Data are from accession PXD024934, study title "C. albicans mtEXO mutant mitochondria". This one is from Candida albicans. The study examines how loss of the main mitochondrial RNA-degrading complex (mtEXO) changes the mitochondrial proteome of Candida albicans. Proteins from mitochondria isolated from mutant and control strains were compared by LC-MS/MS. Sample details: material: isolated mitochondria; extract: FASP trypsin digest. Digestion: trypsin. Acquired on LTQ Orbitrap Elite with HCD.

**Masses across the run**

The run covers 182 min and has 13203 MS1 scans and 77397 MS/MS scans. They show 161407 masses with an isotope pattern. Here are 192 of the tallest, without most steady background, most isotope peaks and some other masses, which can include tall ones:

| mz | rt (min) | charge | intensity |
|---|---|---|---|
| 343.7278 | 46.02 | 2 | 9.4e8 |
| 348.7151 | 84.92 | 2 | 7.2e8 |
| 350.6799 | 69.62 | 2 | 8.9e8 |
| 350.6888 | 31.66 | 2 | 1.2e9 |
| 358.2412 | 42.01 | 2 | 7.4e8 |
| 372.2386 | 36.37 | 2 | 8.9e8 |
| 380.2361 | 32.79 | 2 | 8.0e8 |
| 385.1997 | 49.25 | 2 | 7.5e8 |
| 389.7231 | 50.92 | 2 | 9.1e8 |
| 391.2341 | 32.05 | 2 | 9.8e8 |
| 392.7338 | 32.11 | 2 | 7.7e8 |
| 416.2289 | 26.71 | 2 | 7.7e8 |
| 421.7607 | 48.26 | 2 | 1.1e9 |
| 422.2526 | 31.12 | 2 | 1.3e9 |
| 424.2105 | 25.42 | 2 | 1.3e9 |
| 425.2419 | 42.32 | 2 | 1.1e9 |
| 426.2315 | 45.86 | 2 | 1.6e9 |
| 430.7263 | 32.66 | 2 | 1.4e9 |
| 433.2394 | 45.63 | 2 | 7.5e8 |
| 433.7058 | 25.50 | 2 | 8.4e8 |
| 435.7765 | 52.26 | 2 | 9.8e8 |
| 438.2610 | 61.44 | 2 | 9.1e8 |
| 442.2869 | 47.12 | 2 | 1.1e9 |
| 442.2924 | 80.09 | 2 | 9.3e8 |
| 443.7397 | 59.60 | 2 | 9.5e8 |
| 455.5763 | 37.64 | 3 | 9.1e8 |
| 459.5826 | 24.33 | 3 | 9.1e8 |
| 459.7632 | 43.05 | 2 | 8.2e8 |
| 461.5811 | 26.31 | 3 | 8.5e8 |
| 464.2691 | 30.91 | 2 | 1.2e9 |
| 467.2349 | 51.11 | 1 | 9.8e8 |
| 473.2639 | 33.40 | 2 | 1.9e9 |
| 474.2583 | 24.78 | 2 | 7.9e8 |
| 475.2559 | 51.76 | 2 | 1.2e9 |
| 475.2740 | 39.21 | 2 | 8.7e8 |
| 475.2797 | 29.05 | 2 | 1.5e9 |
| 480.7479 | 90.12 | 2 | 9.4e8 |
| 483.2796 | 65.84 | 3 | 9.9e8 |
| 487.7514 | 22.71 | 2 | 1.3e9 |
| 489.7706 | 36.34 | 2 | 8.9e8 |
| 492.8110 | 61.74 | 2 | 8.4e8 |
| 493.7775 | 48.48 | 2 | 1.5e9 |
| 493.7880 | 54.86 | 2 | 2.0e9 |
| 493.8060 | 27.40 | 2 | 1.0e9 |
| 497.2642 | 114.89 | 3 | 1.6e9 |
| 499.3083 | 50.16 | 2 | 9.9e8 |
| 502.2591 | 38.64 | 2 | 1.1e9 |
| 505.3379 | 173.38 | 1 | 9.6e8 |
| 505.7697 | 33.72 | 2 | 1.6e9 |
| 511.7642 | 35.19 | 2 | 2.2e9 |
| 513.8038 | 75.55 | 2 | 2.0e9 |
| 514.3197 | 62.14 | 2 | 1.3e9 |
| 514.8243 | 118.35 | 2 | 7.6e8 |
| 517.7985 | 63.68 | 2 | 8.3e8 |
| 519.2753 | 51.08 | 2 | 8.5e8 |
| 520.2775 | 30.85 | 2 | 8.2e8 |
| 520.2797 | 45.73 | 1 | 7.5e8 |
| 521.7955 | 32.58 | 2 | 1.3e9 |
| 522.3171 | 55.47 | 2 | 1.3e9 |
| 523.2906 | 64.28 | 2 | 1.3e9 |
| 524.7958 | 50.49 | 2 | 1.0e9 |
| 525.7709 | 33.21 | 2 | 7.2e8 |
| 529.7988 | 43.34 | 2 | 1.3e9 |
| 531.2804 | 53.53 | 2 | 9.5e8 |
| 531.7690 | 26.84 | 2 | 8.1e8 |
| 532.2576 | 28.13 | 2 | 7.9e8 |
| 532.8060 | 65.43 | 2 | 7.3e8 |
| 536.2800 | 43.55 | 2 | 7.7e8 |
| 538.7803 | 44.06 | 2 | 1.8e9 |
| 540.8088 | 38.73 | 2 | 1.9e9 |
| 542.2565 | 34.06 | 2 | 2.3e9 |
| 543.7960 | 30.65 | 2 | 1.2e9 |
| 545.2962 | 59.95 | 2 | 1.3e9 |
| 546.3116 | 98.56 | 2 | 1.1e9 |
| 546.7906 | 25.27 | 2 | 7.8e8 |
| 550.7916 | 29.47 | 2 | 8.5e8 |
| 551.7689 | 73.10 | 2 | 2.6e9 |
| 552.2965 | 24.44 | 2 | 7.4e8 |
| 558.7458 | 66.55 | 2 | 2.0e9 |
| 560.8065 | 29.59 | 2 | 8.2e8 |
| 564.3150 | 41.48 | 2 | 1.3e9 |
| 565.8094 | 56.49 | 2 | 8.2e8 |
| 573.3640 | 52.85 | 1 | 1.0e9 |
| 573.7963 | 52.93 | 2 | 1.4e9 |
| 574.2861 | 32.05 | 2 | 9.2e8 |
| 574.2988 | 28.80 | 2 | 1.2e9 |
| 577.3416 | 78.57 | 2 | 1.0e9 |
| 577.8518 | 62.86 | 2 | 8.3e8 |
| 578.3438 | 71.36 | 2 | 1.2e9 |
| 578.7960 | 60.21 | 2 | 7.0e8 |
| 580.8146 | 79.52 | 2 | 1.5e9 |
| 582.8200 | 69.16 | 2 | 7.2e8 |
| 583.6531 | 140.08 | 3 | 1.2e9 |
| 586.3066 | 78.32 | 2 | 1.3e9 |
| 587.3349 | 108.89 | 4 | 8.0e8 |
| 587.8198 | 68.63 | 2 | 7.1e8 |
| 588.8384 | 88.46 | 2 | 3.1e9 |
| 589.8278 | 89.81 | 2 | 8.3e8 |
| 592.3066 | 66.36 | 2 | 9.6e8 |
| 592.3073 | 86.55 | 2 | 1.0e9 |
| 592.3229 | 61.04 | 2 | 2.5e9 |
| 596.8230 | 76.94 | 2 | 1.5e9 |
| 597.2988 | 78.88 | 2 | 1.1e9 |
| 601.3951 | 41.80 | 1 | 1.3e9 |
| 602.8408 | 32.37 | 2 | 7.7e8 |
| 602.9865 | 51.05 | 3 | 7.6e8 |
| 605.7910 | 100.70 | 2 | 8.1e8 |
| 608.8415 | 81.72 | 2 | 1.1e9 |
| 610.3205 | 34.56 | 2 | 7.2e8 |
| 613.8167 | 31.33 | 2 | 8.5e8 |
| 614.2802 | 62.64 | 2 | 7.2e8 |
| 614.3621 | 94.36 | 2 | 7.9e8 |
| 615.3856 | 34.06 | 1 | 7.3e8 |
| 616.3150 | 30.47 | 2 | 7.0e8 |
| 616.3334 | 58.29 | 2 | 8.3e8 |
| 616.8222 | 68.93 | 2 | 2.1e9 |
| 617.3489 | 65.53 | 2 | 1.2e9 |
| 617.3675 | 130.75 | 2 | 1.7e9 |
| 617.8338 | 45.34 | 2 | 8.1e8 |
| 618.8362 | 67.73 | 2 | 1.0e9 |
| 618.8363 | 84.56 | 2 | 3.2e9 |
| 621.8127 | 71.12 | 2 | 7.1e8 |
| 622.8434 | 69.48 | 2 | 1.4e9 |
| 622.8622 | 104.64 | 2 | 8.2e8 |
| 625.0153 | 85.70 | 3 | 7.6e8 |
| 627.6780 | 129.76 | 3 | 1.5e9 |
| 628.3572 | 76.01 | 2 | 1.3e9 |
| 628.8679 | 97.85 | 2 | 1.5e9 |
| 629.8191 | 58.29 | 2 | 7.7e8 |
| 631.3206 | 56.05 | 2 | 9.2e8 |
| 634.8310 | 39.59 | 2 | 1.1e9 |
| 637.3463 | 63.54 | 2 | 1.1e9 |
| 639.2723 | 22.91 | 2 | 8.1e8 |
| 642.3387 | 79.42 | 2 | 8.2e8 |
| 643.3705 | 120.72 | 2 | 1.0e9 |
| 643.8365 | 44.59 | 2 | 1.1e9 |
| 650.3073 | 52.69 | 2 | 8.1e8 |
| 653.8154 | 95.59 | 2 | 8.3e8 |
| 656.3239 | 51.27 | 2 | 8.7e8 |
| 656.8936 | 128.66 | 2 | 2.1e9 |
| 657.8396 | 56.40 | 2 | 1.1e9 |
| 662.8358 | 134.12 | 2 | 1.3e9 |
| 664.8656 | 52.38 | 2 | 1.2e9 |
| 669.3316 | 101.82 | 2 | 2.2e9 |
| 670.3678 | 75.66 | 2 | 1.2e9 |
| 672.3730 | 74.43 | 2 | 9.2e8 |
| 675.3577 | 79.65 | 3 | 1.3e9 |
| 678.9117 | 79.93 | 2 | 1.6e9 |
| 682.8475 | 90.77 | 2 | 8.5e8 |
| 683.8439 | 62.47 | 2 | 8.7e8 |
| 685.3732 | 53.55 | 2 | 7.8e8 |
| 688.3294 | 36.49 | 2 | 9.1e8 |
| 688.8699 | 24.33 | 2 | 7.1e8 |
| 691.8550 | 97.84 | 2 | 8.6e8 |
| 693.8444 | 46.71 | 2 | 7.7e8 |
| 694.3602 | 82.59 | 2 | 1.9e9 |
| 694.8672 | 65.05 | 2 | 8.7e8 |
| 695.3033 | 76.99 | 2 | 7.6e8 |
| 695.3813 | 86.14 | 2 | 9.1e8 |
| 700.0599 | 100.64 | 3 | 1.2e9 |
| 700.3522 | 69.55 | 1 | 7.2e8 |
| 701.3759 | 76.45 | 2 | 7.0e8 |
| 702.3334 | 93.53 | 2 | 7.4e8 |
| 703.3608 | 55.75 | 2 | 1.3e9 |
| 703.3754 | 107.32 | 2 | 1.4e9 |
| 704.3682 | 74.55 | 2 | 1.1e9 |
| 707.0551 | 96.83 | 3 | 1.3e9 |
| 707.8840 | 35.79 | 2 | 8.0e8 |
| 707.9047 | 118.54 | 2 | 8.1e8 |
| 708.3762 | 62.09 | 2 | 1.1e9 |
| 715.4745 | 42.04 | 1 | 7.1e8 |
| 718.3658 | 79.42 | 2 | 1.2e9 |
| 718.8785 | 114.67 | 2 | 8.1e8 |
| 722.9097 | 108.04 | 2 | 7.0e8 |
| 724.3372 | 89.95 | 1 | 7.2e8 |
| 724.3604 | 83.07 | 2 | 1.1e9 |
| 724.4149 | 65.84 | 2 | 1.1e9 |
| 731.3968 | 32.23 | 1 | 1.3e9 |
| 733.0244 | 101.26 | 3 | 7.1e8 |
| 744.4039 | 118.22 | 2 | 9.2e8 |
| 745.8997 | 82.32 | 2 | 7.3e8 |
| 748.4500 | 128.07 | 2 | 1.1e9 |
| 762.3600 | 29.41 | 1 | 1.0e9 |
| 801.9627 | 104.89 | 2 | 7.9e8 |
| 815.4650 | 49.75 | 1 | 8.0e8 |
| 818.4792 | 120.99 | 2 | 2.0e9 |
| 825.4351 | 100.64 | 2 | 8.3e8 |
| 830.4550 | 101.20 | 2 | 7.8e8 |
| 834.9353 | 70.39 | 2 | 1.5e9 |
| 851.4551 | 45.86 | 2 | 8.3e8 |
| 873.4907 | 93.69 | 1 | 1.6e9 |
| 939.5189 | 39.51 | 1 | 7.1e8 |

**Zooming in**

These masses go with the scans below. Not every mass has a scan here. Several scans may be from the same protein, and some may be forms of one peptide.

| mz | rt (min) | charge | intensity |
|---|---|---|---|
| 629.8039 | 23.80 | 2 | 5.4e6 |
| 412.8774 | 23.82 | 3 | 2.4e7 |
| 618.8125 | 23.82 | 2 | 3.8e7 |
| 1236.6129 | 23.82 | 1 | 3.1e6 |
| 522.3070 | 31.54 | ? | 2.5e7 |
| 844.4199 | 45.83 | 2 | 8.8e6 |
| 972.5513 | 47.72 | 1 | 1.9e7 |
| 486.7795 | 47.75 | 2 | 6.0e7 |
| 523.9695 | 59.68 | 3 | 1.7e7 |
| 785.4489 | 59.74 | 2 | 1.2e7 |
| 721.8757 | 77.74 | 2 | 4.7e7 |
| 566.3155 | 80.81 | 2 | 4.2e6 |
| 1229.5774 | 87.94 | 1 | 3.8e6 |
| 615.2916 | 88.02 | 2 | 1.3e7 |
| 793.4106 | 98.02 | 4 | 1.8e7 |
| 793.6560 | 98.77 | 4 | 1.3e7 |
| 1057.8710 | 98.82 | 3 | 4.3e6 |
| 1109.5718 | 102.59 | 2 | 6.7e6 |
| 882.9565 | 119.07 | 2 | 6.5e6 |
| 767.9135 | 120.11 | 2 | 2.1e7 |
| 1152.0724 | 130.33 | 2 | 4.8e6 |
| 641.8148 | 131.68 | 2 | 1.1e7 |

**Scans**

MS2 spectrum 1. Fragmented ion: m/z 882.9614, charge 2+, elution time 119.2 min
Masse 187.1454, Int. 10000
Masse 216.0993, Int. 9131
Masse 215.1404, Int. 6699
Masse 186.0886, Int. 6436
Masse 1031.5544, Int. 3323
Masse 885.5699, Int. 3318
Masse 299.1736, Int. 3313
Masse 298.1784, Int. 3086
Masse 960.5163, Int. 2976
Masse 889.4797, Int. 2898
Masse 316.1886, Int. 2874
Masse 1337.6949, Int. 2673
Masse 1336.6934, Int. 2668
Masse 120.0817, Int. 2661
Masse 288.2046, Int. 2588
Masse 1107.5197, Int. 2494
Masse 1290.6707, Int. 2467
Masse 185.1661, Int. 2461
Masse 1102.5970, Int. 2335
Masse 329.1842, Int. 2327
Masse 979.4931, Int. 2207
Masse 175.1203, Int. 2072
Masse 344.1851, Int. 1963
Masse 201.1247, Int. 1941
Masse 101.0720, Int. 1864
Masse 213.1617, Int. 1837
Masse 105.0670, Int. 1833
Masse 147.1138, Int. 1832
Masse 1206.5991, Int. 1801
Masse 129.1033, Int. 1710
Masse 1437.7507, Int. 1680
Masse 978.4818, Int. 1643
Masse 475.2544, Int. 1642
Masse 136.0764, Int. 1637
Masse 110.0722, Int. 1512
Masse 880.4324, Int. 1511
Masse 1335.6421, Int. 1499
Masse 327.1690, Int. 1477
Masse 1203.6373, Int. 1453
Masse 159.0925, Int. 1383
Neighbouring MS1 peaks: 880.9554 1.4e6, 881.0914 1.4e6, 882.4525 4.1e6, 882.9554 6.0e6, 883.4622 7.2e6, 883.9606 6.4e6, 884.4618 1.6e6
Hits:
1. GQLLSTWVFGGTHSFK - 85%
2. anything else - 15%
What each peak is: 101.0720 is immonium Q, 110.0722 is immonium H, 120.0817 is immonium F, 129.1033 is y1-H2O, 147.1138 is y1, 159.0925 is immonium W, 186.0886 is b2, 216.0993 is GGT internal, 299.1736 is b3, 880.4324 is y8

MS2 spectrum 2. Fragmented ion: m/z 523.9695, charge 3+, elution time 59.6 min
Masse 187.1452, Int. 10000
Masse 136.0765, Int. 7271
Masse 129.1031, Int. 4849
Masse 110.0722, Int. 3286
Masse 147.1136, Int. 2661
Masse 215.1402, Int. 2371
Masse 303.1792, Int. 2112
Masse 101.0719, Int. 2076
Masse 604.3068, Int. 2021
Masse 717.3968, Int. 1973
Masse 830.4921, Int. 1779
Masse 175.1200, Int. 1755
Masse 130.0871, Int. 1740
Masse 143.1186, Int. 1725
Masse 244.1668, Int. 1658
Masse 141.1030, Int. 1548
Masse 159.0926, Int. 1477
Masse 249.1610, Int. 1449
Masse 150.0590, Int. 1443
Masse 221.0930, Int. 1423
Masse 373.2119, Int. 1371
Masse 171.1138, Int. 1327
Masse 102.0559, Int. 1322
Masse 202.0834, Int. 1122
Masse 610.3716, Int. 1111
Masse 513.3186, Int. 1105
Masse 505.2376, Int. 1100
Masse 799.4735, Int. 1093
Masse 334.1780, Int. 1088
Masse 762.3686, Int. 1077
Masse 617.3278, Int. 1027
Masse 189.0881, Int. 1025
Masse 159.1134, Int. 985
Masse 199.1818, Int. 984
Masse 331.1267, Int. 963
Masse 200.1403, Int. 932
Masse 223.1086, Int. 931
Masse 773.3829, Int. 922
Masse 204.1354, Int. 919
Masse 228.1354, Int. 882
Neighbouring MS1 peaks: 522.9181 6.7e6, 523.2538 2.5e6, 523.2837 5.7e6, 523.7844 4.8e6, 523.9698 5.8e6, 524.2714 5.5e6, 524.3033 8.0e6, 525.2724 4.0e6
Hits:
1. TIESNIIINAKPEK - 90%
What each peak is: 102.0559 is immonium E, 129.1031 is y1-H2O, 130.0871 is y1-NH3, 147.1136 is y1, 187.1452 is a2, 215.1402 is b2, 331.1267 is ESN internal, 373.2119 is y3, 513.3186 is y9^2, 799.4735 is y7

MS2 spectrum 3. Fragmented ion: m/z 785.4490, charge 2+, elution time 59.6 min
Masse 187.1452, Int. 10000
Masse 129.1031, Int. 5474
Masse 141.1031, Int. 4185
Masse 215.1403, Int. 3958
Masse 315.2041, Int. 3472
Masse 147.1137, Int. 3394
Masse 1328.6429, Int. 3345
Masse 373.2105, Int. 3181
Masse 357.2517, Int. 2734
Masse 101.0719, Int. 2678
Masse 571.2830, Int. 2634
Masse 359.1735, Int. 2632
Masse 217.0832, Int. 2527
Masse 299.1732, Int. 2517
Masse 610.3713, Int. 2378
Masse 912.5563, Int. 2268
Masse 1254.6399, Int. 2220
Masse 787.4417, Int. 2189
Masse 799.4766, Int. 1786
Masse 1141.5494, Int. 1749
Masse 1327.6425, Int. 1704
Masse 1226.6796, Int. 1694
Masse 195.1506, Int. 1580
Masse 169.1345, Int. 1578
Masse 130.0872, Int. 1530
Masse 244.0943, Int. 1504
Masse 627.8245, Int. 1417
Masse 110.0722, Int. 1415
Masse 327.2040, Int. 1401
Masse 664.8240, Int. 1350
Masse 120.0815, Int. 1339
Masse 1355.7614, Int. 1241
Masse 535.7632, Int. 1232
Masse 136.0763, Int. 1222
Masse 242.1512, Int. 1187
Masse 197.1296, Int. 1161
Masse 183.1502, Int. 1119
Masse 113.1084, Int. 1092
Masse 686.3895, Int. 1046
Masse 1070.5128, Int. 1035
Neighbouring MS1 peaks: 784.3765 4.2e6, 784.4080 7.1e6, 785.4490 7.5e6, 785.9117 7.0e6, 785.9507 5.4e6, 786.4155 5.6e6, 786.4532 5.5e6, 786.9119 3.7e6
The same neutral mass as scan 2, at another charge and at about the same time. Recurring here: scan 2's b2, y1, y3 and y7.
Hits:
1. TIESNIIINAKPEK - 90%
What each peak is: 129.1031 is y1-H2O, 130.0872 is y1-NH3, 147.1137 is y1, 187.1452 is a2, 197.1296 is b2-H2O, 215.1403 is b2, 299.1732 is INA internal, 373.2105 is y3, 686.3895 is y6, 799.4766 is y7, 912.5563 is y8, 1355.7614 is y12

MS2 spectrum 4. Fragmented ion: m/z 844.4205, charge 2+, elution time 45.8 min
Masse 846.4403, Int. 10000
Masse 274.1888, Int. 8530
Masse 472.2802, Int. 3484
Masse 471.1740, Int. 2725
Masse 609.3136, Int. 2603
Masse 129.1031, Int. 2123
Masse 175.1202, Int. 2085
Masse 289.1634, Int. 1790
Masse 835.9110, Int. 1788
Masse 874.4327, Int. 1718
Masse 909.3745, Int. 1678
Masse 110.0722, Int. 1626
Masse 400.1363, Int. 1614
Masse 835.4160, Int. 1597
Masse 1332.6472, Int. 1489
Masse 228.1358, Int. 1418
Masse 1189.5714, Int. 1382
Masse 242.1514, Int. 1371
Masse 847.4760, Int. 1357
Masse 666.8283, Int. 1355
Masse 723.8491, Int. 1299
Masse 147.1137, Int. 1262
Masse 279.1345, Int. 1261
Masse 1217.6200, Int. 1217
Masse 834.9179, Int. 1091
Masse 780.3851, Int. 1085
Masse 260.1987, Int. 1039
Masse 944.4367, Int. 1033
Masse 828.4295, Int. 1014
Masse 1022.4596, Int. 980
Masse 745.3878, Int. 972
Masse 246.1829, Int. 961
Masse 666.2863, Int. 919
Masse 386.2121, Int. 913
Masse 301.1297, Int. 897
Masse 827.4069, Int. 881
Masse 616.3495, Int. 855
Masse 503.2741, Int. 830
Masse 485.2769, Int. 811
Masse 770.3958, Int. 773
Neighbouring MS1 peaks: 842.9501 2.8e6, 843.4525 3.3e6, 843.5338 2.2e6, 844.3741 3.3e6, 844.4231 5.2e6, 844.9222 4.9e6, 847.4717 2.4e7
Hits:
1. GALNN(deam)GGTKEELNDVR - 99%
What each peak is: 175.1202 is y1, 242.1514 is b3, 274.1888 is y2, 609.3136 is y11^2, 616.3495 is y5, 666.8283 is y12^2, 723.8491 is y13^2, 745.3878 is y6, 780.3851 is y14^2, 835.4160 is parent-H2O^2, 835.9110 is parent-NH3^2, 874.4327 is y7, 1217.6200 is y11, 1332.6472 is y12

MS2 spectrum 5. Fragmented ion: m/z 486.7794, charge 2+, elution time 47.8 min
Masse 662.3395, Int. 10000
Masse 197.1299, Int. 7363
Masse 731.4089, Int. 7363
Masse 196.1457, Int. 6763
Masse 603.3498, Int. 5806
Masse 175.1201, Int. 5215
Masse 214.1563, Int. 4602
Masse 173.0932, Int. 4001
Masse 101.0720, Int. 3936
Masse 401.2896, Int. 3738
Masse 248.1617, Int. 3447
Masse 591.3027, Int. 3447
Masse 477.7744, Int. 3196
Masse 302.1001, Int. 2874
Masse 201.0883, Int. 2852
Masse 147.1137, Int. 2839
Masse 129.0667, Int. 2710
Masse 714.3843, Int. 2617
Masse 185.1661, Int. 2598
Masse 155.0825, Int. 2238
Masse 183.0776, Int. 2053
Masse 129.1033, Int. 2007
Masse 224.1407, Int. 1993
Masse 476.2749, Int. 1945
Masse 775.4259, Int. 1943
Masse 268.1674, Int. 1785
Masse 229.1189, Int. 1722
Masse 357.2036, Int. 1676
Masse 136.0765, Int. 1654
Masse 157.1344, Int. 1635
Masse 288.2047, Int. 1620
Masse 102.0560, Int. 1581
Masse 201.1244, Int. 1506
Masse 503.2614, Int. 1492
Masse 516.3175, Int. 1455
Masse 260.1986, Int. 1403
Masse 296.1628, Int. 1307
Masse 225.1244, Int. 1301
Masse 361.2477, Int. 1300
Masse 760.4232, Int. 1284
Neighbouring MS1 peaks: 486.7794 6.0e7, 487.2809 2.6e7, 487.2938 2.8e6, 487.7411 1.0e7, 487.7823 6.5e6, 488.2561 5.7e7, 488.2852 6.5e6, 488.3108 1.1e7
Hits:
1. QIQSDLIR - 99%
What each peak is: 101.0720 is a1, 175.1201 is y1, 214.1563 is a2, 224.1407 is b2-H2O, 225.1244 is b2-NH3, 288.2047 is y2, 357.2036 is y6-H2O^2, 401.2896 is y3, 477.7744 is parent-H2O^2, 516.3175 is y4, 603.3498 is y5, 714.3843 is y6-NH3, 731.4089 is y6

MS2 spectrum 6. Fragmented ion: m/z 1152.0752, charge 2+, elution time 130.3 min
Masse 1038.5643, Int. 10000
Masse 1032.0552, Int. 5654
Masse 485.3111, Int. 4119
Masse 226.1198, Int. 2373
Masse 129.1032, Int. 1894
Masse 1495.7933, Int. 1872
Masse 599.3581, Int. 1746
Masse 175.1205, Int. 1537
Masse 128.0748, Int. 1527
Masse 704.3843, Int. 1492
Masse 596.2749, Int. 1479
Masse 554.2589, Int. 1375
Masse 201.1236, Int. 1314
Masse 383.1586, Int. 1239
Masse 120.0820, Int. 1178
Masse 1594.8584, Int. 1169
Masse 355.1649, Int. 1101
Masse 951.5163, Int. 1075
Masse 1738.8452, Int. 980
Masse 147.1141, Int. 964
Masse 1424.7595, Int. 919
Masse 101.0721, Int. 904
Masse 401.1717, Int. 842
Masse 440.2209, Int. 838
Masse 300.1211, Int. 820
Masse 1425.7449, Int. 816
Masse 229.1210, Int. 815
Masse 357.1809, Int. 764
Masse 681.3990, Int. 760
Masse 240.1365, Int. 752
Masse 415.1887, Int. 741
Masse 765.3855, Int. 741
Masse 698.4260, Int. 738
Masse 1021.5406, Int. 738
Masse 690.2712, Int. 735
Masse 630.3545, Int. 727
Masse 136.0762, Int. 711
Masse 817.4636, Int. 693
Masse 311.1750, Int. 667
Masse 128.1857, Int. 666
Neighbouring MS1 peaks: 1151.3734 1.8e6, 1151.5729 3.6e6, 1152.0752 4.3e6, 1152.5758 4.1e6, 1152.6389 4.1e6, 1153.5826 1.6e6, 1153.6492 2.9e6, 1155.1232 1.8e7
Hits:
1. ETSMC(cam)VVAC(cam)LIPQDVNPQLK as its M+1 isotope - 90%
What each peak is: 101.0721 is immonium Q, 129.1032 is y1-H2O, 147.1141 is y1, 226.1198 is PQ internal, 300.1211 is b3-H2O, 311.1750 is VNP internal, 485.3111 is y4, 554.2589 is PQDVN internal, 599.3581 is y5, 681.3990 is y6-NH3, 690.2712 is b6-H2O, 698.4260 is y6, 704.3843 is y12-NH3^2, 1021.5406 is y9-NH3, 1038.5643 is y9, 1424.7595 is y12, 1495.7933 is y13, 1594.8584 is y14

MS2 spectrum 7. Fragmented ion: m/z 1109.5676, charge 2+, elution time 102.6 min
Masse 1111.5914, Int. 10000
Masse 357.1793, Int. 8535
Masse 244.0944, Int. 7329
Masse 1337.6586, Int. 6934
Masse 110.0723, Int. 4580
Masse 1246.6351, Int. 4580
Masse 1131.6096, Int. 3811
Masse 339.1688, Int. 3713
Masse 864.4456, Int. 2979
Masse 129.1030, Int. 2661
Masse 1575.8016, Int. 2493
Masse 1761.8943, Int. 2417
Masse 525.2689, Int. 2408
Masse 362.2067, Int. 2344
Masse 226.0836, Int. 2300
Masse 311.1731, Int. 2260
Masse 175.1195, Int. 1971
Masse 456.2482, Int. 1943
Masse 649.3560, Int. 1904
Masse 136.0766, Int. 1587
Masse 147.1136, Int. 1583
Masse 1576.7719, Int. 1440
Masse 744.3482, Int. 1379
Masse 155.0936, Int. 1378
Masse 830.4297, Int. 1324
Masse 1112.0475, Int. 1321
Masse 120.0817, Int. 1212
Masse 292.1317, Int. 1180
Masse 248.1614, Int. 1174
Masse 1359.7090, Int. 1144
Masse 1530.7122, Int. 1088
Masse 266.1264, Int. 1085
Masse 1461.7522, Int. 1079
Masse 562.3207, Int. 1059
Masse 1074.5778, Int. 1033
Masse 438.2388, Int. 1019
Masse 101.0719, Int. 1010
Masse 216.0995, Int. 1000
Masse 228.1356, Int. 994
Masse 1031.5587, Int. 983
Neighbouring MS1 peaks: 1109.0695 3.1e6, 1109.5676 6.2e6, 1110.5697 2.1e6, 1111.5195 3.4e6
Hits:
1. ENLVSVDTIDGPISQSSINTK as its M+1 isotope - 99%
What each peak is: 101.0719 is immonium Q, 129.1030 is y1-H2O, 147.1136 is y1, 216.0995 is a2, 226.0836 is b2-H2O, 228.1356 is NL internal, 244.0944 is b2, 248.1614 is y2, 339.1688 is b3-H2O, 357.1793 is b3, 362.2067 is y3, 438.2388 is b4-H2O, 456.2482 is b4, 525.2689 is b5-H2O, 562.3207 is y5, 649.3560 is y6, 864.4456 is y8, 1074.5778 is y10, 1131.6096 is y11, 1246.6351 is y12, 1359.7090 is y13, 1575.8016 is y15, 1761.8943 is y17

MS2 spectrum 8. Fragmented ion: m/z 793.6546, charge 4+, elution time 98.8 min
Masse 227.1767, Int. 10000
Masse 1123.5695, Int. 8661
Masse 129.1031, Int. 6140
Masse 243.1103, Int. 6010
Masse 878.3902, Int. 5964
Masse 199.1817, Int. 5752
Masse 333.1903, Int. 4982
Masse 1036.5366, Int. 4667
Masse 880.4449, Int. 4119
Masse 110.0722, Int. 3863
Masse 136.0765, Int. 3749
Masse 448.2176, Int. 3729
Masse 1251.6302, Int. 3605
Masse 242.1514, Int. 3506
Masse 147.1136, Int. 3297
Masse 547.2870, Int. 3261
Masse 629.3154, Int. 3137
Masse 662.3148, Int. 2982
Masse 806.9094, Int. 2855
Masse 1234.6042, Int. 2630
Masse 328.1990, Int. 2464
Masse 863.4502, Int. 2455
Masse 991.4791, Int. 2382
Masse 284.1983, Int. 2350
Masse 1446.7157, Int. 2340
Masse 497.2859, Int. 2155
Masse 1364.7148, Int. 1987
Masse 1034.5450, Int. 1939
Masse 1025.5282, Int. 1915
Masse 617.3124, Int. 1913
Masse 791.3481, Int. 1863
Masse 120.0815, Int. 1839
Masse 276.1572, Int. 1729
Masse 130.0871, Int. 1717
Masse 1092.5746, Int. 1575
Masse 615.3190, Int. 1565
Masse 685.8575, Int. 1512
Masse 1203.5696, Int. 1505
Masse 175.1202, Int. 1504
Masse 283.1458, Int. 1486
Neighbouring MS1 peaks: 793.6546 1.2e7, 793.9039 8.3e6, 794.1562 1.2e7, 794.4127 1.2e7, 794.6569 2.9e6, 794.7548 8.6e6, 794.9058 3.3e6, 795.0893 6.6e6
Hits:
1. AGNIPERPC(cam)IVNPGHIPSASILSEDVN(deam)GTR - 90%
What each peak is: 110.0722 is immonium H, 175.1202 is y1, 243.1103 is b3, 333.1903 is y3, 448.2176 is y4, 547.2870 is y5, 662.3148 is y6, 806.9094 is b15^2, 863.4502 is b16^2, 878.3902 is y8, 991.4791 is y9, 1025.5282 is b20-H2O^2, 1446.7157 is y14

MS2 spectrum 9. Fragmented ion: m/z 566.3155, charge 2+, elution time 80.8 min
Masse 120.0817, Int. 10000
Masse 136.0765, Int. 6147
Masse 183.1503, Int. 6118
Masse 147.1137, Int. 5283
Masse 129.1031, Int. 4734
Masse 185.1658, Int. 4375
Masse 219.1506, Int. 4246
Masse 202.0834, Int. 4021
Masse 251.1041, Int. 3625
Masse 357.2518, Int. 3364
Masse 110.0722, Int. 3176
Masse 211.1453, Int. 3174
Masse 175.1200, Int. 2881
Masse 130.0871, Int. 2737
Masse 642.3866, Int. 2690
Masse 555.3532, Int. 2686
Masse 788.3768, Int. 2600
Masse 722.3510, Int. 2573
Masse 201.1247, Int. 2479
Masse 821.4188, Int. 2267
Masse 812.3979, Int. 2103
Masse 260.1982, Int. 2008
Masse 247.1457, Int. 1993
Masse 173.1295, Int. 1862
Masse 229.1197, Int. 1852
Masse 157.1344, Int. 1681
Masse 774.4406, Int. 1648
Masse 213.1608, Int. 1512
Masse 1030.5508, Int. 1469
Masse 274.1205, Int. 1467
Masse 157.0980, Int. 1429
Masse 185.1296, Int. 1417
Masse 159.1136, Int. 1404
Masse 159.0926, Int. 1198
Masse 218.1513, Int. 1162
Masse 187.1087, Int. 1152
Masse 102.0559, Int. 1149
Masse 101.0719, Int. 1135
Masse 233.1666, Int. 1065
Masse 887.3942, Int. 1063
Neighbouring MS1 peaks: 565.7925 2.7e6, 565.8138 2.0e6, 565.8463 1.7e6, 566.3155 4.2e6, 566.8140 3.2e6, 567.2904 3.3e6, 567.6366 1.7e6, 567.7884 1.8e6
Hits:
1. VGDELQIDLK as its M+2 isotope - 75%
2. anything else - 25%
What each peak is: 101.0719 is immonium Q, 102.0559 is immonium E, 129.1031 is a2, 130.0871 is y1-NH3, 147.1137 is y1, 157.0980 is b2, 260.1982 is y2, 1030.5508 is y9

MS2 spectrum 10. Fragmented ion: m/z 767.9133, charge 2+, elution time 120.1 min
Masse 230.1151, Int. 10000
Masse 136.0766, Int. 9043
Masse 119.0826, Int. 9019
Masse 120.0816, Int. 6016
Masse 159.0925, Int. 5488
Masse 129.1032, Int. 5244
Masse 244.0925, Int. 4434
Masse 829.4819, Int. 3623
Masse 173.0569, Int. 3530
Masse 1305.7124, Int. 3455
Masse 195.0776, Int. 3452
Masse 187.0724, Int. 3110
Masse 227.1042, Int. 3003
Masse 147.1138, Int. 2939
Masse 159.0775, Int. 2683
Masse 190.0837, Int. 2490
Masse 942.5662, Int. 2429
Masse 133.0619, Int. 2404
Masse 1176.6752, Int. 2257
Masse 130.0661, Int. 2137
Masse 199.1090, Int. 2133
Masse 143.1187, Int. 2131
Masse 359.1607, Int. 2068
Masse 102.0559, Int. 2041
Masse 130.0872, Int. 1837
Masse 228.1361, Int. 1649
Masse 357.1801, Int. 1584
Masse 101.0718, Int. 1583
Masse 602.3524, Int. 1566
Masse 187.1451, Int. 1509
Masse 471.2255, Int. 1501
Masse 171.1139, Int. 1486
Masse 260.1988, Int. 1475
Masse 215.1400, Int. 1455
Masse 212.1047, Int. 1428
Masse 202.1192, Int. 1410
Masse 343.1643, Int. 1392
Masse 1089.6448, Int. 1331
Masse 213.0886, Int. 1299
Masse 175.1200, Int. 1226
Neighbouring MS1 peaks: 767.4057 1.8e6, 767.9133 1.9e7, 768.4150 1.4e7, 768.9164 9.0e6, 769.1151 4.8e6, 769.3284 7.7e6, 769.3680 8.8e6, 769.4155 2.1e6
Hits:
1. TQESFINLNEVLK - 99%
What each peak is: 101.0718 is immonium Q, 102.0559 is immonium E, 120.0816 is immonium F, 129.1032 is y1-H2O, 130.0872 is y1-NH3, 147.1138 is y1, 202.1192 is a2, 212.1047 is b2-H2O, 213.0886 is b2-NH3, 230.1151 is b2, 260.1988 is y2, 343.1643 is NEV internal, 357.1801 is LNE internal, 359.1607 is b3, 471.2255 is NLNE internal, 602.3524 is y5, 829.4819 is y7, 942.5662 is y8, 1089.6448 is y9, 1176.6752 is y10, 1305.7124 is y11

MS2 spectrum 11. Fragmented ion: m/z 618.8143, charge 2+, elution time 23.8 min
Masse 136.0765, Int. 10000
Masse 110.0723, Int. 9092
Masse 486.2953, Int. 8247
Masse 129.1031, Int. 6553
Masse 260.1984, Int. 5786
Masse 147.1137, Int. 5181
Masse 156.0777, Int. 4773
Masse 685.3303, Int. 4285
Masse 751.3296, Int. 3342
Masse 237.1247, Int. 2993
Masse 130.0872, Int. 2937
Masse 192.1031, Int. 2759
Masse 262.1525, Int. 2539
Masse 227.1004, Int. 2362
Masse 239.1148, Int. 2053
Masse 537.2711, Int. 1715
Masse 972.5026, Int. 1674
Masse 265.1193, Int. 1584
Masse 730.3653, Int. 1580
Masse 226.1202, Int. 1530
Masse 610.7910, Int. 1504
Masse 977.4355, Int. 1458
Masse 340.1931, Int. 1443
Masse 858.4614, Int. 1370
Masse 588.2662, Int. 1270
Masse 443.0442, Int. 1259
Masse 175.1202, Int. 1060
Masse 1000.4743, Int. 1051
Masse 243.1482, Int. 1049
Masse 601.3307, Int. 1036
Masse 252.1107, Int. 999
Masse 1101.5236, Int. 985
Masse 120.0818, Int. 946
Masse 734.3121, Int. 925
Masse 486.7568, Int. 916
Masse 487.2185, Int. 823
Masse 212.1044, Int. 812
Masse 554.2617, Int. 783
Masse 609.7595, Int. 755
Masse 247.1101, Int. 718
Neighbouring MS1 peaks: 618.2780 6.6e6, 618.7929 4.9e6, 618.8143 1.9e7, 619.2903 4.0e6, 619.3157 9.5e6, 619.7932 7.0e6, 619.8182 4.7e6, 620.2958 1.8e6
Hits:
1. YTNKEDPELK - 99%
What each peak is: 129.1031 is y1-H2O, 130.0872 is y1-NH3, 136.0765 is immonium Y, 147.1137 is y1, 237.1247 is a2, 243.1482 is NK internal, 247.1101 is b2-H2O, 260.1984 is y2, 265.1193 is b2, 486.2953 is y4, 486.7568 is y8^2, 487.2185 is NKED internal, 730.3653 is y6, 751.3296 is b6, 858.4614 is y7, 972.5026 is y8, 977.4355 is b8

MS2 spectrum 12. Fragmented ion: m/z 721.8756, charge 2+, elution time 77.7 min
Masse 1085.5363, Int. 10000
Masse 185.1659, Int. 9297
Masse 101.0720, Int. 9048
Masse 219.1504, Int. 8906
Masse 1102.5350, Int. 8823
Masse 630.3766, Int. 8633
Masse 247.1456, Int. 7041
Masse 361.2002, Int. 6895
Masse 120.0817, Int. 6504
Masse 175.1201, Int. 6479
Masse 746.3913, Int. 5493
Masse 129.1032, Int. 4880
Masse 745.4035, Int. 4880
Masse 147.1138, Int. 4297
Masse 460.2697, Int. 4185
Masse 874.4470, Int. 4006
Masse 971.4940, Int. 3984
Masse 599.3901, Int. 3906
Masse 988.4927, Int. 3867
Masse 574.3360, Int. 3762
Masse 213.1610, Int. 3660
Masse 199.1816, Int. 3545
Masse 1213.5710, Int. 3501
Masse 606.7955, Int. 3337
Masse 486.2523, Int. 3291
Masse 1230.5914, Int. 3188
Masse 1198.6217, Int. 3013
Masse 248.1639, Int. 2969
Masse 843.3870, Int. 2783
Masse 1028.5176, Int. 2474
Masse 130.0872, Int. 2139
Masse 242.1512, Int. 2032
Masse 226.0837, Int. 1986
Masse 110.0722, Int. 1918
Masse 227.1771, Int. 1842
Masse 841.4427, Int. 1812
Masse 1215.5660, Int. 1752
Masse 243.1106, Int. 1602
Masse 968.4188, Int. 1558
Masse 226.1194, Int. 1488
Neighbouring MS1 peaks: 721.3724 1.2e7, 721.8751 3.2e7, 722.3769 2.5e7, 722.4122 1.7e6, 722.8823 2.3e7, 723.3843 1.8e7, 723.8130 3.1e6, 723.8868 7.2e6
Hits:
1. VLQNNEDGLVWR - 99%
What each peak is: 101.0720 is immonium Q, 175.1201 is y1, 185.1659 is a2, 213.1610 is b2, 242.1512 is LQ internal, 243.1106 is QN internal, 361.2002 is y2, 460.2697 is y3, 606.7955 is y10-H2O^2, 630.3766 is y5, 745.4035 is y6, 874.4470 is y7, 988.4927 is y8, 1102.5350 is y9, 1213.5710 is y10-NH3, 1230.5914 is y10

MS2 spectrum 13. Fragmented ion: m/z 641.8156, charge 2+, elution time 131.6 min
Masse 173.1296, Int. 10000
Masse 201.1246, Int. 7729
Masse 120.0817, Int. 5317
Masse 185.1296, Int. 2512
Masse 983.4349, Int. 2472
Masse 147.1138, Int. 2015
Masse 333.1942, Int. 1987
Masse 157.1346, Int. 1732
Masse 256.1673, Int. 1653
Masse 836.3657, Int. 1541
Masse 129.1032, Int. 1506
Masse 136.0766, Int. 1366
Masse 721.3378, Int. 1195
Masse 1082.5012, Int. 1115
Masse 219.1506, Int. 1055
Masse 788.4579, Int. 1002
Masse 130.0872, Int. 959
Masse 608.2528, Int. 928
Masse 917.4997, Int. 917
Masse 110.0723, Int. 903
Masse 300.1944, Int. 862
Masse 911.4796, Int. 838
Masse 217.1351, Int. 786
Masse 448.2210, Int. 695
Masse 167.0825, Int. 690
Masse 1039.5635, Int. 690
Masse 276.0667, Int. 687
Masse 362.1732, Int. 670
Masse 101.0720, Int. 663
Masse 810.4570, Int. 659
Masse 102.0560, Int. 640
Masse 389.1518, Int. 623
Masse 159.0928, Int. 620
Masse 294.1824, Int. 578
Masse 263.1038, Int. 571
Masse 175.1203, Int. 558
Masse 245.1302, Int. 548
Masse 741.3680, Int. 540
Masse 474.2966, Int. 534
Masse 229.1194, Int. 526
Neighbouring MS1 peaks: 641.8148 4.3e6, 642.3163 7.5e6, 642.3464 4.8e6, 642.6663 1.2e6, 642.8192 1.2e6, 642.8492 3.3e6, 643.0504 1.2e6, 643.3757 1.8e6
Hits:
1. SLVFDLC(cam)DWK - 99%
What each peak is: 120.0817 is immonium F, 129.1032 is y1-H2O, 130.0872 is y1-NH3, 147.1138 is y1, 159.0928 is immonium W, 173.1296 is a2, 201.1246 is b2, 229.1194 is DL internal, 263.1038 is FD internal, 276.0667 is C(cam)D internal, 300.1944 is b3, 333.1942 is y2, 362.1732 is VFD internal, 389.1518 is DLC(cam) internal, 448.2210 is y3, 608.2528 is y4, 721.3378 is y5, 836.3657 is y6, 983.4349 is y7, 1082.5012 is y8

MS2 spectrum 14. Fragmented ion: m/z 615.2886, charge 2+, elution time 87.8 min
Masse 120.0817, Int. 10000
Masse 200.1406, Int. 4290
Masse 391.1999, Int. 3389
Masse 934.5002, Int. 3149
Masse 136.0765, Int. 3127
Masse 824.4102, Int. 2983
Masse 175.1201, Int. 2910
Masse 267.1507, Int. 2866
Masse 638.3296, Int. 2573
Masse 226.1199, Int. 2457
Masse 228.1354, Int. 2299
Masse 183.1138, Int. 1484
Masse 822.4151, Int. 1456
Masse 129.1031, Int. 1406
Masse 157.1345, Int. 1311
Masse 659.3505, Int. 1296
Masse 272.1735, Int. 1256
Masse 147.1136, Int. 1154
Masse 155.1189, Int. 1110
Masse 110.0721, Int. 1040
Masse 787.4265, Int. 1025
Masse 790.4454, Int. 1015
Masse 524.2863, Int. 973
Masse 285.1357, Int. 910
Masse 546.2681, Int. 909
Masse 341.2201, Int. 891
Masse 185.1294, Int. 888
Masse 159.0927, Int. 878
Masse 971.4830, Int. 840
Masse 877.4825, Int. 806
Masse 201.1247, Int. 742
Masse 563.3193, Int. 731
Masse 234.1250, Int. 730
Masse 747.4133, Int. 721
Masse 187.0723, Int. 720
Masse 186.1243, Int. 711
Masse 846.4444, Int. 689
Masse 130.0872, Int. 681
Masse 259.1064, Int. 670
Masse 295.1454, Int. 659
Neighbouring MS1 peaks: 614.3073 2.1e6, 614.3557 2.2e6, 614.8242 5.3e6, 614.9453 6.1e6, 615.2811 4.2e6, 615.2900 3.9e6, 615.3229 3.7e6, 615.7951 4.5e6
Hits:
1. GSNFWNSVYR - 90%
What each peak is: 120.0817 is immonium F, 136.0765 is immonium Y, 159.0927 is immonium W, 175.1201 is y1, 259.1064 is b3, 524.2863 is y4, 638.3296 is y5, 824.4102 is y6, 971.4830 is y7
Further peaks fit a co-eluting peptide: FFGSGGLSSTIR/2 at m/z 614.82, with 295.1454 is b2, 563.3193 is y5, 790.4454 is y8, 877.4825 is y9, 934.5002 is y10

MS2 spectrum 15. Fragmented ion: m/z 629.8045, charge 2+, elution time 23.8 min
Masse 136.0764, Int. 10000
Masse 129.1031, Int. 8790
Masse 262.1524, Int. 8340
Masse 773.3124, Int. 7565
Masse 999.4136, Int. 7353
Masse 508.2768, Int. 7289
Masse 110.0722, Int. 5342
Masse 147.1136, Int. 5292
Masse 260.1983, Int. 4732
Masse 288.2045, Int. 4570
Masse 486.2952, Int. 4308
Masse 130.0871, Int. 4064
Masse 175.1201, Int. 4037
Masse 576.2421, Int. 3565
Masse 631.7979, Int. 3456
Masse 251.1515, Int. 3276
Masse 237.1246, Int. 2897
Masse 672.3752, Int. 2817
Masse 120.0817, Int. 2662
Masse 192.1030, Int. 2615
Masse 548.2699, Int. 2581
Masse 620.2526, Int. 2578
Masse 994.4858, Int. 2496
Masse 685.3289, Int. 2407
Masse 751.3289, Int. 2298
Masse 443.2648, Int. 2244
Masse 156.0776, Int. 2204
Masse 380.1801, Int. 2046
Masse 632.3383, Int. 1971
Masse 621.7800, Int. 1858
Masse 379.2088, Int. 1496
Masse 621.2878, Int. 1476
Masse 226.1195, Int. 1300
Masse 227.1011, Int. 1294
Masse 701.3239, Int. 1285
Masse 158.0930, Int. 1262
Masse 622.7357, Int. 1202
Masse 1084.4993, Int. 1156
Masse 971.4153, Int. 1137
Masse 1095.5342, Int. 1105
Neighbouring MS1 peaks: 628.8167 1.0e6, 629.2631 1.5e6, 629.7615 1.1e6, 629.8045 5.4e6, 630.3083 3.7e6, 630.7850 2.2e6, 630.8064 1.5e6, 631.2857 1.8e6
Against scan 11, the neutral mass is about 21.98 Da heavier. The peaks in common include that scan's b6, y1 and y2. Shifted by that mass: that scan's b8 to 999.4136, y4 to 508.2768, y8 to 994.4858.
Hits:
1. YTNKEDPELK, carrying a sodium ion in place of a proton (+21.982 Da) at an undetermined site - 90%
What each peak is: 129.1031 is y1-H2O, 130.0871 is y1-NH3, 136.0764 is immonium Y, 147.1136 is y1, 237.1246 is a2, 260.1983 is y2, 508.2768 is y4, 548.2699 is y9^2, 621.2878 is parent-NH3^2, 751.3289 is b6, 971.4153 is a8, 994.4858 is y8, 999.4136 is b8, 1095.5342 is y9

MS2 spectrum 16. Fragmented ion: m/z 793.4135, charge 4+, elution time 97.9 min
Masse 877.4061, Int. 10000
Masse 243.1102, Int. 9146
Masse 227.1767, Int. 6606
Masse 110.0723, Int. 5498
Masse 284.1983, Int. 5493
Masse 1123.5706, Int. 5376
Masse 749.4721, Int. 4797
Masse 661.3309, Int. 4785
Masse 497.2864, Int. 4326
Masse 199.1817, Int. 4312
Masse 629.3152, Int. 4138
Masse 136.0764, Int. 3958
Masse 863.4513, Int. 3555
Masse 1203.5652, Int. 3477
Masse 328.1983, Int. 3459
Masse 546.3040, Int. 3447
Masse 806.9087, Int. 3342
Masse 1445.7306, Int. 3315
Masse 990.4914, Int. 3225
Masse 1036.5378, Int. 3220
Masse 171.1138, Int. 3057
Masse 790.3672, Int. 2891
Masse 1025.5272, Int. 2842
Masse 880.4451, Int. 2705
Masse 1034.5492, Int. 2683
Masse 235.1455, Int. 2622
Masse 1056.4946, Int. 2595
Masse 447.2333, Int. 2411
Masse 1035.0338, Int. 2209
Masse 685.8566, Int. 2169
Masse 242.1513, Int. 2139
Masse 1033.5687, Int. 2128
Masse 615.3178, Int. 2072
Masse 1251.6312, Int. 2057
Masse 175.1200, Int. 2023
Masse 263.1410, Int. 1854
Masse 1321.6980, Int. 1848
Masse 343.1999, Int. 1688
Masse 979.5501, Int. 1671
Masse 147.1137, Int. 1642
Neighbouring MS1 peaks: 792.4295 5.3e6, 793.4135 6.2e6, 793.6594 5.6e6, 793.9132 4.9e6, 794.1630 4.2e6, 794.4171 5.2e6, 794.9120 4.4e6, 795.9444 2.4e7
Compared with scan 8, the neutral mass is about 0.96 Da lighter. Shared peaks include that scan's b3, b15^2, b16^2 and y1. Shifted by that mass: that scan's y8 to 877.4061, y14 to 1445.7306.
Hits:
1. AGNIPERPC(cam)IVNPGHIPSASILSEDVNGTR - 90%
What each peak is: 110.0723 is immonium H, 175.1200 is y1, 199.1817 is IL-CO internal, 227.1767 is IL internal, 243.1102 is b3, 447.2333 is y4, 546.3040 is y5, 661.3309 is y6, 790.3672 is y7, 806.9087 is b15^2, 863.4513 is b16^2, 877.4061 is y8, 990.4914 is y9, 1025.5272 is b20-H2O^2, 1445.7306 is y14

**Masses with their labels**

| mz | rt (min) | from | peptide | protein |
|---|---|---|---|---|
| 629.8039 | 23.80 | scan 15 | YTNKEDPELK with a sodium ion in place of a proton (+21.982 Da); the site is not settled | SRPBCC domain-containing protein (A0A1D8PLT3) |
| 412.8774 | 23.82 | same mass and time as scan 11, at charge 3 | YTNKEDPELK | SRPBCC domain-containing protein (A0A1D8PLT3) |
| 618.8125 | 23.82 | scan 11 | YTNKEDPELK | SRPBCC domain-containing protein (A0A1D8PLT3) |
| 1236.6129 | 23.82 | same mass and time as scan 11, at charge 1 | YTNKEDPELK | SRPBCC domain-containing protein (A0A1D8PLT3) |
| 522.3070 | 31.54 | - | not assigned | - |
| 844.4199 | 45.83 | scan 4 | GALNN(deam)GGTKEELNDVR | Carboxymuconolactone decarboxylase-like domain-containing protein (Q5A3J2) |
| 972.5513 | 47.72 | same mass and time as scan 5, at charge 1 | QIQSDLIR | Carboxymuconolactone decarboxylase-like domain-containing protein (Q5A3J2) |
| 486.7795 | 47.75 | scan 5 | QIQSDLIR | Carboxymuconolactone decarboxylase-like domain-containing protein (Q5A3J2) |
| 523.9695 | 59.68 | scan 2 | TIESNIIINAKPEK | SRPBCC domain-containing protein (A0A1D8PLT3) |
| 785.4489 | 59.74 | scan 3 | TIESNIIINAKPEK | SRPBCC domain-containing protein (A0A1D8PLT3) |
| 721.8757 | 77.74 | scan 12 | VLQNNEDGLVWR | SRPBCC domain-containing protein (A0A1D8PLT3) |
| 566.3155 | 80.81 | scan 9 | VGDELQIDLK as its M+2 isotope (uncertain) | SRPBCC domain-containing protein (A0A1D8PLT3), if the peptide is right |
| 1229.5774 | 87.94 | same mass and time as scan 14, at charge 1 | GSNFWNSVYR | Carboxymuconolactone decarboxylase-like domain-containing protein (Q5A3J2) |
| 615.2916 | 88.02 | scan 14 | GSNFWNSVYR | Carboxymuconolactone decarboxylase-like domain-containing protein (Q5A3J2) |
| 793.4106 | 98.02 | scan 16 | AGNIPERPC(cam)IVNPGHIPSASILSEDVNGTR | Carboxymuconolactone decarboxylase-like domain-containing protein (Q5A3J2) |
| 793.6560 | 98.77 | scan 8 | AGNIPERPC(cam)IVNPGHIPSASILSEDVN(deam)GTR | Carboxymuconolactone decarboxylase-like domain-containing protein (Q5A3J2) |
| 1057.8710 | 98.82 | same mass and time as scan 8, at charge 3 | AGNIPERPC(cam)IVNPGHIPSASILSEDVN(deam)GTR | Carboxymuconolactone decarboxylase-like domain-containing protein (Q5A3J2) |
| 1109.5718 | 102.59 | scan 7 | ENLVSVDTIDGPISQSSINTK as its M+1 isotope | Carboxymuconolactone decarboxylase-like domain-containing protein (Q5A3J2) |
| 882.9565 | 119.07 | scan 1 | GQLLSTWVFGGTHSFK | SRPBCC domain-containing protein (A0A1D8PLT3) |
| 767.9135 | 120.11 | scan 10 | TQESFINLNEVLK | SRPBCC domain-containing protein (A0A1D8PLT3) |
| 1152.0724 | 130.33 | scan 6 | ETSMC(cam)VVAC(cam)LIPQDVNPQLK as its M+1 isotope | Carboxymuconolactone decarboxylase-like domain-containing protein (Q5A3J2) |
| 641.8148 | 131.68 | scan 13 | SLVFDLC(cam)DWK | Carboxymuconolactone decarboxylase-like domain-containing protein (Q5A3J2) |

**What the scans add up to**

- Scans 1, 2, 3, 10, 11, 12 and 15: 5 peptides of SRPBCC domain-containing protein (CAALFM_C403370CA, A0A1D8PLT3). These scans cover residues 3-16, 40-49, 73-100 and 134-146 of its 152 residues. Scan 9 may belong here too.
- Scans 4, 5, 6, 7, 8, 13, 14 and 16: 7 peptides of Carboxymuconolactone decarboxylase-like domain-containing protein (CAALFM_C111890WA, Q5A3J2). These scans cover residues 164-193, 199-237, 278-297 and 302-327 of its 342 residues.